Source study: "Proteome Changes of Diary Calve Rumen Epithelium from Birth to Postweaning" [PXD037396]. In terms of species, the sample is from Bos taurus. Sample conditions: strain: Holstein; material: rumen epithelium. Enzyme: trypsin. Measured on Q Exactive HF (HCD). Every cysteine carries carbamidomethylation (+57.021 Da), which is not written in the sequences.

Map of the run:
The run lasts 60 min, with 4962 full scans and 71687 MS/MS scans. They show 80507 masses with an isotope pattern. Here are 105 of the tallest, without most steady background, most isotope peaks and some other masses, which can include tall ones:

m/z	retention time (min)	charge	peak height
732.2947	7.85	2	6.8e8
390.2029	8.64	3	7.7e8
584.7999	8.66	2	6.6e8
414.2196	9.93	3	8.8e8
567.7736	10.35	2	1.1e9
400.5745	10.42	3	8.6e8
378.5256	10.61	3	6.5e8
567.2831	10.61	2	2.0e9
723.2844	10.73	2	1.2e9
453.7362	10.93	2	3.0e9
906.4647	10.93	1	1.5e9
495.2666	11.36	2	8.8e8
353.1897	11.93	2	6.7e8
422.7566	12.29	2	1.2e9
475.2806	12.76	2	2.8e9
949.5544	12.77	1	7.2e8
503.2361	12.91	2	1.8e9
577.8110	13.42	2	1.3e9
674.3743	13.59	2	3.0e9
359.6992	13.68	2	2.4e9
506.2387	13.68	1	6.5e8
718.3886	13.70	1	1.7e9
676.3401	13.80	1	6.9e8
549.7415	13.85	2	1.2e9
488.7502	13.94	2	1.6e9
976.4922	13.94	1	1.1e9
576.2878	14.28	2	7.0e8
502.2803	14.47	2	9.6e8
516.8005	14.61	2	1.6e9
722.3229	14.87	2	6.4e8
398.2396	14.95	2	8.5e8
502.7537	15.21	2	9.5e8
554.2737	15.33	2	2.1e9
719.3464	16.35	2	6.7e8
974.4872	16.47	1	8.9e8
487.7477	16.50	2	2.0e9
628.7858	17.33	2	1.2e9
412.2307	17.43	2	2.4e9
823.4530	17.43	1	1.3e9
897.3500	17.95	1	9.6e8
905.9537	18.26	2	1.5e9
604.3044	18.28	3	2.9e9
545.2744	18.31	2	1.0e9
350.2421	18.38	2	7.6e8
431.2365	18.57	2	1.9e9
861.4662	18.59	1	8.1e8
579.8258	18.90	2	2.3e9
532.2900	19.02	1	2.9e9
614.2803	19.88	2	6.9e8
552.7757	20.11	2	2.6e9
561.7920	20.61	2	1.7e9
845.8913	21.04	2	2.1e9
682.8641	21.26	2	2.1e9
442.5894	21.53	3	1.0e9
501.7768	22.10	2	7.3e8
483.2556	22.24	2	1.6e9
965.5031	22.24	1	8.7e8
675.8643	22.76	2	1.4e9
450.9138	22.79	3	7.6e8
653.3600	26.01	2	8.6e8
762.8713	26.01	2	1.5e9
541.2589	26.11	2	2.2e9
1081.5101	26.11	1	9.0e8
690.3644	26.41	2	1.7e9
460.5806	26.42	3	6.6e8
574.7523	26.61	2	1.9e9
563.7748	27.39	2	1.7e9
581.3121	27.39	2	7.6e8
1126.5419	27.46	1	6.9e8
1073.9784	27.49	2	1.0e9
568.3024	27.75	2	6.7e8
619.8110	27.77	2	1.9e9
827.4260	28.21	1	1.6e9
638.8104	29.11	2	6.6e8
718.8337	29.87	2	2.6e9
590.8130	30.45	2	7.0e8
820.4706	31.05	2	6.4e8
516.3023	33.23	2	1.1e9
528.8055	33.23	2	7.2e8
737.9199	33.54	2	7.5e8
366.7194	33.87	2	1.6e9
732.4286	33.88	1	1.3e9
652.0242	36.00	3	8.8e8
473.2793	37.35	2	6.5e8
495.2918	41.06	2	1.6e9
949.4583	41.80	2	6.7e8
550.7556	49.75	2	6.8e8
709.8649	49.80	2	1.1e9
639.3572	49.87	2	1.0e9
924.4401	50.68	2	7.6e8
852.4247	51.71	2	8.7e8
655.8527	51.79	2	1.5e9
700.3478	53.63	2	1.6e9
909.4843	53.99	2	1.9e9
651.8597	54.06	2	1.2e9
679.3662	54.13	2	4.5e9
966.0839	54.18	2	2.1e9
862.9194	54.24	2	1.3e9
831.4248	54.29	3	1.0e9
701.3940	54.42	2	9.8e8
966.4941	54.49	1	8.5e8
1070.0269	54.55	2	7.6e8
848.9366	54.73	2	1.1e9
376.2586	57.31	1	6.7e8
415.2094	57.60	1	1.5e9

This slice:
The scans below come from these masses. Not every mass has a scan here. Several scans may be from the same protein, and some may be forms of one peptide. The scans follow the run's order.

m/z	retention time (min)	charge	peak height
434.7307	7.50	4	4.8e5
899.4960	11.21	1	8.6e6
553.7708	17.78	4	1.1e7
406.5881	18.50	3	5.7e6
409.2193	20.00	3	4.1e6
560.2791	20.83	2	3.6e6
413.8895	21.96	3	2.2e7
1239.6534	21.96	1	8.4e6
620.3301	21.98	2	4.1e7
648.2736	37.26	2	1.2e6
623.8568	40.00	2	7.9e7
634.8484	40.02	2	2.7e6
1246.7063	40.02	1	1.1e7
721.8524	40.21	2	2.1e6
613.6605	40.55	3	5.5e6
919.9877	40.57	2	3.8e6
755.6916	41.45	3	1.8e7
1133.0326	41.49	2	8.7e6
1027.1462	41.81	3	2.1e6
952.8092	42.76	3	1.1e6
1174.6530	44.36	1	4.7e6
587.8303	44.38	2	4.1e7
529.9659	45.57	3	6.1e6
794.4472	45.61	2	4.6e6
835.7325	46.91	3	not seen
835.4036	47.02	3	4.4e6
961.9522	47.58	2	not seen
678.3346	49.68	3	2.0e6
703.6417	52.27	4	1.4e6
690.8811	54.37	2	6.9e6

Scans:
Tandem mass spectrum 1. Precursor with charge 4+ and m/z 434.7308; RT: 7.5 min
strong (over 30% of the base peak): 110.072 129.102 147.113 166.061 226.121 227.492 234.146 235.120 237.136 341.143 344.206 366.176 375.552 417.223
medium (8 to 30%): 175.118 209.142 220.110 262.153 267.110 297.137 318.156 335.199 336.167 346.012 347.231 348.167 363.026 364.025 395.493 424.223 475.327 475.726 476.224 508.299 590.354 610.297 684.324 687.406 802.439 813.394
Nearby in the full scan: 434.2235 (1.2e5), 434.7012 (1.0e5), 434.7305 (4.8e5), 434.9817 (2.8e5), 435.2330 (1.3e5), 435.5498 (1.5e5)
What each peak is:
147.113  y1 +K
234.146  y2 +S
347.231  y3 +L
475.327  y4 +K
590.354  y5 +D
687.406  y6 +P
344.206  y6(2+)
802.439  y7 +D
237.136  b2 +VH
366.176  b3 +E
129.102  y1-H2O
335.199  y6-H2O(2+)
348.167  b3-H2O
209.142  a2
226.121  int PQ
267.110  int HE
110.072  imm H
Sequences that fit:
  VHESQKPQDPDKLSK | almost certain
From: Cap-specific mRNA (nucleoside-2'-O-)-methyltransferase 1 (CMTR1, A2VE39)

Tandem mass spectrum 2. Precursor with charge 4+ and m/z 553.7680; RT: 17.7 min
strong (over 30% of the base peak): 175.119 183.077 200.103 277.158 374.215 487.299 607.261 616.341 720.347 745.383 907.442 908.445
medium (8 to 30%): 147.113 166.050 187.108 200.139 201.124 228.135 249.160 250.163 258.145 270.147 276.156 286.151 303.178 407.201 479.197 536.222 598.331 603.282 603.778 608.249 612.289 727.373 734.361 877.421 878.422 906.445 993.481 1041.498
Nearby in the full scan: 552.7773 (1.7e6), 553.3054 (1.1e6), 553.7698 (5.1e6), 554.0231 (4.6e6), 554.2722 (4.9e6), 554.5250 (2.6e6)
What each peak is: none
Sequences that fit: not identified
Part of the spectrum fits: ISSVLAGGSCR [z=2] - y1 175.119, b2 201.124, y5 536.222, y6 607.261, y7 720.347, y9 906.445, y10 993.481

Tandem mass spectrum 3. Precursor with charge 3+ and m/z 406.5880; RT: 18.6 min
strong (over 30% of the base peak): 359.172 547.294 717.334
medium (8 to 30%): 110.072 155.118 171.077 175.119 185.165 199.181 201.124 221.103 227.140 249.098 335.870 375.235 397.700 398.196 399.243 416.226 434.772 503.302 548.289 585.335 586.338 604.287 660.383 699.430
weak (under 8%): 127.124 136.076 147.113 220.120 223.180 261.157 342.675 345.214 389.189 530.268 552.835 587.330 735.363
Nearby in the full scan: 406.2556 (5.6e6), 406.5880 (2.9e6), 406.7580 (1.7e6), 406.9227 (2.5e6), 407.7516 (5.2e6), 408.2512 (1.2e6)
What each peak is:
175.119  y1 +R
434.772  y7(2+)
503.302  y8(2+) +H
335.870  y8(3+)
552.835  y9(2+) +V
185.165  a2
110.072  imm H
Sequences that fit:
  LVHVDRPILR | highly likely
From: Aspartyl aminopeptidase (DNPEP, Q2HJH1)

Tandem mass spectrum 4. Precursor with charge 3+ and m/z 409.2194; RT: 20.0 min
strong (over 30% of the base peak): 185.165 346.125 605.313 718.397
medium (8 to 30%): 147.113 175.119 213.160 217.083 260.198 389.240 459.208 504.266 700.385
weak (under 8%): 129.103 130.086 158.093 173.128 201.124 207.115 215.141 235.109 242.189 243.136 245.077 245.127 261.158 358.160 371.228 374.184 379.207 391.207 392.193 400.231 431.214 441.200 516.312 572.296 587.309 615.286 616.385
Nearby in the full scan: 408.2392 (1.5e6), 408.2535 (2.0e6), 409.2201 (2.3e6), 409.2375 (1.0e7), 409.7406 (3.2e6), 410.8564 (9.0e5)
What each peak is: none
Sequences that fit: not identified

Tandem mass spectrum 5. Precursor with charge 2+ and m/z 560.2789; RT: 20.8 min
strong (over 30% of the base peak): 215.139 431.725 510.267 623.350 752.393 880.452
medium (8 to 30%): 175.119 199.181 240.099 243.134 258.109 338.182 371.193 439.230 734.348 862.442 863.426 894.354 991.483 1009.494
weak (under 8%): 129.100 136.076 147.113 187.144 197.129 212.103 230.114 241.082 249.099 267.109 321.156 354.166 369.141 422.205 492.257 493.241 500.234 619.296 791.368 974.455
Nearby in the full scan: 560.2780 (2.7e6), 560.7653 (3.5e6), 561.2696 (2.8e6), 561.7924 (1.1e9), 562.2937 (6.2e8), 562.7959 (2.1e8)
What each peak is:
147.113  y1 +K
862.442  y7
431.725  y7(2+)
991.483  y8 +E
258.109  b2 +QE
500.234  b4 +EL
974.455  y8-NH3
240.099  b2-H2O
241.082  b2-NH3
369.141  b3-H2O
230.114  a2
136.076  imm Y
Sequences that fit:
  QEELD[Dehydrated]RGYK | about even
  QEE[Dehydrated]LDRGYK | less likely
From: Structural maintenance of chromosomes protein 3 (SMC3, O97594)

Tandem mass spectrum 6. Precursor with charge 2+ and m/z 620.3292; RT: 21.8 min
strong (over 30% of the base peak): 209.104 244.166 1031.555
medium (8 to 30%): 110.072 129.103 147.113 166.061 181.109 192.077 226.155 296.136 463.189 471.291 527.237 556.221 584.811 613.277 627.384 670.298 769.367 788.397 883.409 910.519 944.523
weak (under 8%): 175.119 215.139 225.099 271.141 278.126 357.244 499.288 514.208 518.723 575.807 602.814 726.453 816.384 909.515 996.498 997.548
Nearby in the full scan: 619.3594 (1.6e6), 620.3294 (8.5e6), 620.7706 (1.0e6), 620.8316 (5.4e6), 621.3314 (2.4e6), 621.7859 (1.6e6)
What each peak is:
147.113  y1 +K
244.166  y2 +P
471.291  y4 +NL
627.384  y6 +GV
726.453  y7 +V
944.523  y9 +SM
1031.555  y10 +S
584.811  y11(2+) +H
209.104  b2 +AH
296.136  b3 +S
514.208  b5 +SM
613.277  b6 +V
670.298  b7 +G
769.367  b8 +V
883.409  b9 +N
996.498  b10 +L
129.103  y1-H2O
226.155  y2-H2O
575.807  y11-H2O(2+)
278.126  b3-H2O
181.109  a2
225.099  int HS
271.141  int GVN
110.072  imm H
Sequences that fit:
  AHSSMVGVNLPK | almost certain
From: Phosphoglycerate kinase 1 (PGK1, Q3T0P6)

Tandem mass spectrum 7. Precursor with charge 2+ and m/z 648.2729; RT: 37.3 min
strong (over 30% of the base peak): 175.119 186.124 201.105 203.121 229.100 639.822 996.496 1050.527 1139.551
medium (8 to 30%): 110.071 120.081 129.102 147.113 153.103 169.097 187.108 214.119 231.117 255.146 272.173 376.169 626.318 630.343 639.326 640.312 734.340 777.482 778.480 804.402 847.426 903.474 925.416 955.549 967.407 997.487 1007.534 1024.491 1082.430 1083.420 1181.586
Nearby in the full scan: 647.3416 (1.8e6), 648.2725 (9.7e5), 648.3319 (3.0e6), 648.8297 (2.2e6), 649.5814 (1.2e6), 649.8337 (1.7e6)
What each peak is:
147.113  y1 +K
967.407  y7
1082.430  y8 +D
214.119  b2 +NV
129.102  y1-H2O
186.124  a2
Sequences that fit:
  NVDWDMMEQK | highly likely
From: Protein kinase C (PRKCI, F1MQ96)

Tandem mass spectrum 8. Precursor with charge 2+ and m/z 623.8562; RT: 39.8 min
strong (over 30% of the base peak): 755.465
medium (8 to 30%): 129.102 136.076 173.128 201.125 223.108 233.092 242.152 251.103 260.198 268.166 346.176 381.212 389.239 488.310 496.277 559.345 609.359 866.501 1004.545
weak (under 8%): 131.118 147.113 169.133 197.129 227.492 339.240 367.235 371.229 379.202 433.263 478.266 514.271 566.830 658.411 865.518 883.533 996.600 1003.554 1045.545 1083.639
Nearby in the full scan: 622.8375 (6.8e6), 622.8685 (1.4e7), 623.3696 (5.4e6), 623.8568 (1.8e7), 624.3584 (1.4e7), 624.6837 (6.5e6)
What each peak is:
147.113  y1 +K
260.198  y2 +L
389.239  y3 +E
488.310  y4 +V
559.345  y5 +A
658.411  y6 +V
755.465  y7 +P
883.533  y8 +Q
996.600  y9 +L
1083.639  y10 +S
251.103  b2 +YS
129.102  y1-H2O
371.229  y3-H2O
865.518  y8-H2O
866.501  y8-NH3
433.263  y8-H2O(2+)
233.092  b2-H2O
346.176  b3-H2O
223.108  a2
169.133  int PV-CO
173.128  int SL-CO
197.129  int PV
201.125  int SL
268.166  int PVA
367.235  int PVAV
496.277  int PVAVE
609.359  int PVAVEL
136.076  imm Y
Sequences that fit:
  YSLQPVAVELK | almost certain
From: Phosphoglycerate kinase 1 (PGK1, Q3T0P6)

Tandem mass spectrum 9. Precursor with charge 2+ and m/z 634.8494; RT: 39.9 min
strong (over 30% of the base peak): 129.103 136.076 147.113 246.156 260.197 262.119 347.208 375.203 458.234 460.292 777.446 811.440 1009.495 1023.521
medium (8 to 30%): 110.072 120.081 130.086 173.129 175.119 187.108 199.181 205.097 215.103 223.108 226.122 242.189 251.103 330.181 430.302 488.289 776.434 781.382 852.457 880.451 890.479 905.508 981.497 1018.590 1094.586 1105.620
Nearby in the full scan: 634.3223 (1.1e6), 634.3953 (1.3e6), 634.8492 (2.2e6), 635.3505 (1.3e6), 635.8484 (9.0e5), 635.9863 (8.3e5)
What each peak is: none
Sequences that fit: none found

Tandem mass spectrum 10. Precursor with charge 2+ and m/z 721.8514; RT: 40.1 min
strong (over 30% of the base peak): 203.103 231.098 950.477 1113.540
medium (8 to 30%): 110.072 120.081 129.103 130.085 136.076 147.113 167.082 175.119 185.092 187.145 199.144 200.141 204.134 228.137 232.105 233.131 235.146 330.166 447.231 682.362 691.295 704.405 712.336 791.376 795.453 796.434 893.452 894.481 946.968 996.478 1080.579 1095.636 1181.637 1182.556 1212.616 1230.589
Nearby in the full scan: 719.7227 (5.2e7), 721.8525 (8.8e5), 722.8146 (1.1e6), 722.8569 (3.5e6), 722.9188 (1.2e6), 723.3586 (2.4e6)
What each peak is:
147.113  y1 +K
893.452  y7
447.231  y7(2+)
950.477  y8 +G
1113.540  y9 +Y
1212.616  y10 +V
231.098  b2 +TE
330.166  b3 +V
129.103  y1-H2O
130.085  y1-NH3
203.103  a2
136.076  imm Y
Sequences that fit:
  TEVYGPMQNYLK | highly likely
From: Aminopeptidase N (ANPEP, P79098)

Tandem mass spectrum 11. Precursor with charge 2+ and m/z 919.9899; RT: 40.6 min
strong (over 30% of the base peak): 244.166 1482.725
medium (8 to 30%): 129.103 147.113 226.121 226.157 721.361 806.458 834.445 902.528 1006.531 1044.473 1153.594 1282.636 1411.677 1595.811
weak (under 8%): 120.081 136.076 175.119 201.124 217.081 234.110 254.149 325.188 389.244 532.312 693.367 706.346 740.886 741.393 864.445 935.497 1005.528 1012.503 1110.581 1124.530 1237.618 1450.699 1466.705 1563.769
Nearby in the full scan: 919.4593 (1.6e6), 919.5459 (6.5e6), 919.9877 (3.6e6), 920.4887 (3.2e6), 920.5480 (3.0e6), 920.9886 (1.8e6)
What each peak is:
147.113  y1 +K
244.166  y2 +P
1005.528  y9
740.886  y13(2+)
201.124  b2 +IS
721.361  b7
834.445  b8 +L
935.497  b9 +T
1006.531  b10 +A
1153.594  b11 +F
1282.636  b12 +E
1411.677  b13 +E
706.346  b13(2+)
1482.725  b14 +A
1595.811  b15 +I
129.103  y1-H2O
226.157  y2-H2O
254.149  b3-H2O
693.367  a7
226.121  int PQ
120.081  imm F
741.393  y13(2+) isotope
Sequences that fit:
  ISASPQHLTAFEEAIPK | almost certain
From: Aspartyl aminopeptidase (DNPEP, Q2HJH1)

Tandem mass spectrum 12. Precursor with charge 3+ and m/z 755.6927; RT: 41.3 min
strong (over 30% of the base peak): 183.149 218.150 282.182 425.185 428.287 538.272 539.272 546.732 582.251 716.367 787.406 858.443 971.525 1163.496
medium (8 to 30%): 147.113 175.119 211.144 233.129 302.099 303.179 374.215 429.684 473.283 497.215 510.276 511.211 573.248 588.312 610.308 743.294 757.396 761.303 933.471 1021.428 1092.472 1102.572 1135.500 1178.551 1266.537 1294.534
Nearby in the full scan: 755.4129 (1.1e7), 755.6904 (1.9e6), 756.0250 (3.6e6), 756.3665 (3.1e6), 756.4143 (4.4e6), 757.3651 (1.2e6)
What each peak is:
175.119  y1 +R
303.179  y2 +Q
374.215  y3 +A
473.283  y4 +V
588.312  y5 +D
716.367  y6 +Q
787.406  y7 +A
858.443  y8 +A
971.525  y9 +L
1102.572  y10 +M
761.303  b7
429.684  b8(2+) +P
1021.428  b9 +Y
511.211  b9(2+)
1092.472  b10 +A
546.732  b10(2+)
1163.496  b11 +A
582.251  b11(2+)
1294.534  b12 +M
743.294  b7-H2O
573.248  b11-H2O(2+)
1135.500  a11
1266.537  a12
Sequences that fit:
  ADRDESSPYAAMLAAQDVAQR | almost certain
From: Small ribosomal subunit protein uS11 (RPS14, F6QMQ4)

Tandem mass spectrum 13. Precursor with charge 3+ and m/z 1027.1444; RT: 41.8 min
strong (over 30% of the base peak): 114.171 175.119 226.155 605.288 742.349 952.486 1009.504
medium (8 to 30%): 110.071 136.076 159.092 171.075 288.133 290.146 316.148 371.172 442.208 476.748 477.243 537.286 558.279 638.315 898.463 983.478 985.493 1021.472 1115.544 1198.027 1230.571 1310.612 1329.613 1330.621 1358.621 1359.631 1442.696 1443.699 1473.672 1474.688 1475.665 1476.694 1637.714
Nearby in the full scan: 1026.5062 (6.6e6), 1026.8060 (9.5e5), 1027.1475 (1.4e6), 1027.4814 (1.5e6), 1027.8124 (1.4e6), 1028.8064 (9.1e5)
What each peak is:
175.119  y1 +R
290.146  y2 +D
605.288  y5 +SVE
742.349  y6 +H
952.486  y8 +PI
476.748  y8(2+)
1115.544  y9 +Y
558.279  y9(2+)
1230.571  y10 +D
1359.631  y11 +Q[Deamidated]
1637.714  y13 +YD
1198.027  y20(2+)
1310.612  y22(2+) +PK
288.133  b2 +WT
1329.613  b12
1442.696  b13 +L
371.172  b3-H2O
442.208  b4-H2O
1021.472  precursor-NH3(3+)
226.155  int PK
316.148  int SVE
110.071  imm H
136.076  imm Y
159.092  imm W
1330.621  b12 isotope
1443.699  b13 isotope
Sequences that fit:
  WTTAPKPTMADELYDQ[Deamidated]DYPIHSVEDR | more likely than not
  WTTAPKPTMADELYDQDYPIHSVEDR selected as M+1 | less likely
From: Glycine amidinotransferase, mitochondrial (GATM, Q2HJ74)

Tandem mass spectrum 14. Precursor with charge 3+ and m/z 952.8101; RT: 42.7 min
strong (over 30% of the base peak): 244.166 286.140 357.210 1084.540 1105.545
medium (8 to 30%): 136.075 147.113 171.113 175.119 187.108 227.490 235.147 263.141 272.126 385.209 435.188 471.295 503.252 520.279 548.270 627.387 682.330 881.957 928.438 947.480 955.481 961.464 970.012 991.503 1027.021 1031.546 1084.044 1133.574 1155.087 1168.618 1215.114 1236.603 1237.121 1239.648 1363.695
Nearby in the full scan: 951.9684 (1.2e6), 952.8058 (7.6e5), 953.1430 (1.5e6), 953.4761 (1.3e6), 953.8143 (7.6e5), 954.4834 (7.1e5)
Relative to scan 6, the neutral mass is about 1616.76 Da heavier. Recurring here: scan 6's y1, y2, y4, y6 and y10.
What each peak is:
147.113  y1 +K
244.166  y2 +P
471.295  y4 +NL
627.387  y6 +GV
1031.546  y10
1168.618  y11 +H
1239.648  y12 +A
881.957  y17(2+)
955.481  y18(2+) +F
1105.545  y21(2+) +NDA
1155.087  y22(2+) +V
1236.603  y23(2+) +Y
171.113  b2 +LG
286.140  b3 +D
385.209  b4 +V
548.270  b5 +Y
520.279  a5
263.141  int VY
272.126  int GDV
435.188  int GDVY
503.252  int HR[Deamidated]AH
136.075  imm Y
Sequences that fit:
  LGDVYVNDAFGTAHR[Deamidated]AHSSMVGVNLPK | highly likely
From: Phosphoglycerate kinase 1 (PGK1, Q3T0P6)

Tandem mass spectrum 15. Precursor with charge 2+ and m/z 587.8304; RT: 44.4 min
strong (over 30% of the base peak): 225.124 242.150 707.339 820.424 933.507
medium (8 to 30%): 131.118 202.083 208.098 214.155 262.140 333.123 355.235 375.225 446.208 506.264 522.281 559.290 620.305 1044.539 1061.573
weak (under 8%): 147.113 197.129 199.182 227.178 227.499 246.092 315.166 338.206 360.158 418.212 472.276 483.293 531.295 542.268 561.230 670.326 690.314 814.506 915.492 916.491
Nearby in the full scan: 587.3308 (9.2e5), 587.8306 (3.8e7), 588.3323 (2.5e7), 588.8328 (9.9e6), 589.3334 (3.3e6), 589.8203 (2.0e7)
What each peak is:
147.113  y1 +K
262.140  y2 +D
375.225  y3 +L
506.264  y4 +M
620.305  y5 +N
707.339  y6 +S
820.424  y7 +I
933.507  y8 +L
1061.573  y9 +Q
531.295  y9(2+)
242.150  b2 +IQ
355.235  b3 +L
690.314  y6-NH3
915.492  y8-H2O
916.491  y8-NH3
1044.539  y9-NH3
522.281  y9-H2O(2+)
225.124  b2-NH3
338.206  b3-NH3
214.155  a2
199.182  int LI-CO
202.083  int SN
227.178  int LI
246.092  int NM
315.166  int ISN
333.123  int SNM
360.158  int MLD
446.208  int ISNM
Sequences that fit:
  IQLISNMLDK | almost certain
From: Phosphoglycerate kinase 1 (PGK1, Q3T0P6)

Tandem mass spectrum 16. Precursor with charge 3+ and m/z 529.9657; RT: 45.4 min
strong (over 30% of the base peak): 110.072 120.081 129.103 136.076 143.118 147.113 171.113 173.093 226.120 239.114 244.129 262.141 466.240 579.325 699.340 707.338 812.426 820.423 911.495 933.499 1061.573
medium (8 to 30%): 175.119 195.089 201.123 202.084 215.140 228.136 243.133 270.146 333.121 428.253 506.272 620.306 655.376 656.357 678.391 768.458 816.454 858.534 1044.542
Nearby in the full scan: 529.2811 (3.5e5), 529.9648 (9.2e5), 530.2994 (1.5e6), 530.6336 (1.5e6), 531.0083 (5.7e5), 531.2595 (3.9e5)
Compared with scan 15, the neutral mass is about 413.23 Da heavier. Shared peaks include that scan's y1, y2, y4, y5, y6, y7, y8 and y9. Shifted by that mass: that scan's b2 to 655.376 (b6 here), b3 to 768.458 (b7 here).
What each peak is:
147.113  y1 +K
262.141  y2 +D
506.272  y4 +ML
620.306  y5 +N
707.338  y6 +S
820.423  y7 +I
933.499  y8 +L
1061.573  y9 +Q
171.113  b2 +VA
655.376  b6
768.458  b7 +L
129.103  y1-H2O
244.129  y2-H2O
1044.542  y9-NH3
143.118  a2
201.123  int IS
202.084  int SN
333.121  int SNM
428.253  int ADKI
Sequences that fit:
  VADKIQLISNMLDK | almost certain
From: Phosphoglycerate kinase 1 (PGK1, Q3T0P6)

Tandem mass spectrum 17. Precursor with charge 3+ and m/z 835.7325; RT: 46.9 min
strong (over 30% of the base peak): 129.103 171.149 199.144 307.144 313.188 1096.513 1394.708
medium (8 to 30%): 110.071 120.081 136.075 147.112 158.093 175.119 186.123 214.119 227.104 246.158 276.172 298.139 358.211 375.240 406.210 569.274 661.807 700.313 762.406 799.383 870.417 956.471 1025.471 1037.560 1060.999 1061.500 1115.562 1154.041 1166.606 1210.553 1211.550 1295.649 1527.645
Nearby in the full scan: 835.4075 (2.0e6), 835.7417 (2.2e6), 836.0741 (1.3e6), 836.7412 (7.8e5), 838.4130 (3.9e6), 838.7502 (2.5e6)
What each peak is:
147.112  y1 +K
307.144  y2 +C
406.210  y3 +V
569.274  y4 +Y
700.313  y5 +M
799.383  y6 +V
870.417  y7 +A
1096.513  y9 +PE
1211.550  y10 +D
1527.645  y13 +NSD
1060.999  y18(2+)
199.144  b2 +VV
313.188  b3 +N
129.103  y1-H2O
171.149  a2
186.123  int VN-CO
214.119  int VN
227.104  int PE
298.139  int PEA
358.211  int PIF
110.071  imm H
120.081  imm F
136.075  imm Y
1061.500  y18(2+) isotope
Sequences that fit:
  VVNAPIFHVNSDDPEAVMYVCK selected as M+1 | less likely
  VVN[Deamidated]APIFHVNSDDPEAVMYVCK | less likely
  VVNAPIFHVN[Deamidated]SDDPEAVMYVCK | less likely
From: 2-oxoglutarate dehydrogenase complex component E1 (OGDH, Q148N0), if the peptide is right

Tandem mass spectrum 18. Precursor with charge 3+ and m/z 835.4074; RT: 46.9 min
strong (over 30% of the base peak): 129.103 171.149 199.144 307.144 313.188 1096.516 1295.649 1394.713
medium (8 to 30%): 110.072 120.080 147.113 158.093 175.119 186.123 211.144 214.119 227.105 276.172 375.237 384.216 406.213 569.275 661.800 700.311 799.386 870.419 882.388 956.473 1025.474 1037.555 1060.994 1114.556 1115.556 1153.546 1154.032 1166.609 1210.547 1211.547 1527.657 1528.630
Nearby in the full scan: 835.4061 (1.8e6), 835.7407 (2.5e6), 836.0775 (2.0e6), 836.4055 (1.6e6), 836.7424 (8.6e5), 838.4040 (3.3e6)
What each peak is:
147.113  y1 +K
307.144  y2 +C
406.213  y3 +V
569.275  y4 +Y
700.311  y5 +M
799.386  y6 +V
870.419  y7 +A
1096.516  y9 +PE
1211.547  y10 +D
1527.657  y13 +NSD
882.388  y15(2+) +HV
1060.994  y18(2+) +PIF
1153.546  y20(2+) +NA
199.144  b2 +VV
313.188  b3 +N
129.103  y1-H2O
171.149  a2
186.123  int VN-CO
211.144  int PI
214.119  int VN
227.105  int PE
110.072  imm H
120.080  imm F
Sequences that fit:
  VVNAPIFHVNSDDPEAVMYVCK | almost certain
From: 2-oxoglutarate dehydrogenase complex component E1 (OGDH, Q148N0)

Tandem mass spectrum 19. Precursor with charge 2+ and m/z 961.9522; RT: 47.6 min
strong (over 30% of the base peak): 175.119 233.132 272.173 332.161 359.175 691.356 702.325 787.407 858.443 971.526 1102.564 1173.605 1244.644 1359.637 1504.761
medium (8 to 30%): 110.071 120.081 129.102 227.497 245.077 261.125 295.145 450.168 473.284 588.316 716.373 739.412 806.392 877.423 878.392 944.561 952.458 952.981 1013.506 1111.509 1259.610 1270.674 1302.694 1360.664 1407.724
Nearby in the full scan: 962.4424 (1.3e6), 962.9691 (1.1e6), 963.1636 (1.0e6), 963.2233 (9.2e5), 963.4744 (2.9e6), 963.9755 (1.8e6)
Compared with scan 12, the neutral mass is about 342.17 Da lighter. The peaks in common include that scan's y1, y4, y5, y6, y7, y8, y9 and y10.
What each peak is:
175.119  y1 +R
473.284  y4 +VAQ
588.316  y5 +D
716.373  y6 +Q
787.407  y7 +A
858.443  y8 +A
971.526  y9 +L
1102.564  y10 +M
1173.605  y11 +A
1244.644  y12 +A
1504.761  y14 +PY
245.077  b2 +DE
261.125  int PY
332.161  int PYA
Sequences that fit:
  DESSPYAAMLAAQDVAQR | almost certain
From: Small ribosomal subunit protein uS11 (RPS14, F6QMQ4)

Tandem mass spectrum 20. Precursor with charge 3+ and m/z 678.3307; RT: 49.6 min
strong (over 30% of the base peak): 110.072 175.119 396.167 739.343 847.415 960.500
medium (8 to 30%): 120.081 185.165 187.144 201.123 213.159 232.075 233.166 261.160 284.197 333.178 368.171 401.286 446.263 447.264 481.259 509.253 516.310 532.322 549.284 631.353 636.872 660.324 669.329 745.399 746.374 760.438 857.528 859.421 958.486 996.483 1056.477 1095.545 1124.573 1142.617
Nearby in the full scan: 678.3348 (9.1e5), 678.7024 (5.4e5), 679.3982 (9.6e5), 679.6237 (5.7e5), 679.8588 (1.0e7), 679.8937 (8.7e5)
What each peak is: none
Sequences that fit: no reliable match

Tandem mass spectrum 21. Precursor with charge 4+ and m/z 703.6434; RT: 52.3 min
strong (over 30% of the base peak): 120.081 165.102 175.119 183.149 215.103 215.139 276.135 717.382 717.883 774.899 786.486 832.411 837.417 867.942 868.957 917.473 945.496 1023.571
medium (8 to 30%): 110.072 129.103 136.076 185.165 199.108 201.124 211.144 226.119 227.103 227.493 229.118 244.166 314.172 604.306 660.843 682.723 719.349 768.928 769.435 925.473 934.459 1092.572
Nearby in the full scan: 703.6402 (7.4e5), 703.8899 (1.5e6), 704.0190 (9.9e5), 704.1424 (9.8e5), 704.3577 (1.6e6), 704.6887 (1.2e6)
What each peak is:
175.119  y1 +R
786.486  y7
1023.571  y18(2+)
682.723  y18(3+)
226.119  b3 +AGP
110.072  imm H
Sequences that fit:
  AGPLVEAQPNVDKLVEDHLAVQSLIR | about even
From: 2-oxoglutarate dehydrogenase complex component E1 (OGDH, Q148N0), if the peptide is right

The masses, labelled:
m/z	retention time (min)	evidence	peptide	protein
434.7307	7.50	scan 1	VHESQKPQDPDKLSK	CMTR1
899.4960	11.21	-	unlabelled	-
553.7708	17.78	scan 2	unlabelled	-
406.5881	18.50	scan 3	LVHVDRPILR	DNPEP
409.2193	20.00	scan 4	unlabelled	-
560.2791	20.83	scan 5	QEELD[Dehydrated]RGYK (site uncertain)	SMC3
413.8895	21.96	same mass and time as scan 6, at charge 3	AHSSMVGVNLPK	PGK1
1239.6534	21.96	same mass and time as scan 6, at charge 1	AHSSMVGVNLPK	PGK1
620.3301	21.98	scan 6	AHSSMVGVNLPK	PGK1
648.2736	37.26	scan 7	NVDWDMMEQK	PRKCI
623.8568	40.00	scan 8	YSLQPVAVELK	PGK1
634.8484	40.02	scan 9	unlabelled	-
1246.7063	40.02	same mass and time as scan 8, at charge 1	YSLQPVAVELK	PGK1
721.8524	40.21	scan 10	TEVYGPMQNYLK	ANPEP
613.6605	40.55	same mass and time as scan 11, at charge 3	ISASPQHLTAFEEAIPK	DNPEP
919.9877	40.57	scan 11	ISASPQHLTAFEEAIPK	DNPEP
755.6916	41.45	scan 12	ADRDESSPYAAMLAAQDVAQR	RPS14
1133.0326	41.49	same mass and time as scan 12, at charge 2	ADRDESSPYAAMLAAQDVAQR	RPS14
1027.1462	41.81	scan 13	WTTAPKPTMADELYDQ[Deamidated]DYPIHSVEDR (uncertain)	GATM
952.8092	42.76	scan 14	LGDVYVNDAFGTAHR[Deamidated]AHSSMVGVNLPK	PGK1
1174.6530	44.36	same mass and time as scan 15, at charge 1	IQLISNMLDK	PGK1
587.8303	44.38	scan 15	IQLISNMLDK	PGK1
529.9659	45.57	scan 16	VADKIQLISNMLDK	PGK1
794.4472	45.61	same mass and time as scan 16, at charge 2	VADKIQLISNMLDK	PGK1
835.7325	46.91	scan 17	VVNAPIFHVNSDDPEAVMYVCK selected as M+1 (only a guess)	OGDH, if the peptide is right
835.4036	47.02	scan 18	VVNAPIFHVNSDDPEAVMYVCK	OGDH
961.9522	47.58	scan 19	DESSPYAAMLAAQDVAQR	RPS14
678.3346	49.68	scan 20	unlabelled	-
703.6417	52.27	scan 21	AGPLVEAQPNVDKLVEDHLAVQSLIR (uncertain)	OGDH, if the peptide is right
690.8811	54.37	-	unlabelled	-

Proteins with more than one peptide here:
- Scans 3 and 11: 2 peptides of Aspartyl aminopeptidase (DNPEP, Q2HJH1). These scans cover residues 150-159 and 319-335 of its 471 residues.
- Scans 6, 8, 14, 15 and 16: 5 peptides of Phosphoglycerate kinase 1 (PGK1, Q3T0P6). These scans cover residues 76-86, 157-183 and 217-230 of its 417 residues.
- Scans 12 and 19: 2 peptides of Small ribosomal subunit protein uS11 (RPS14, F6QMQ4). These scans cover residues 64-84 of its 151 residues.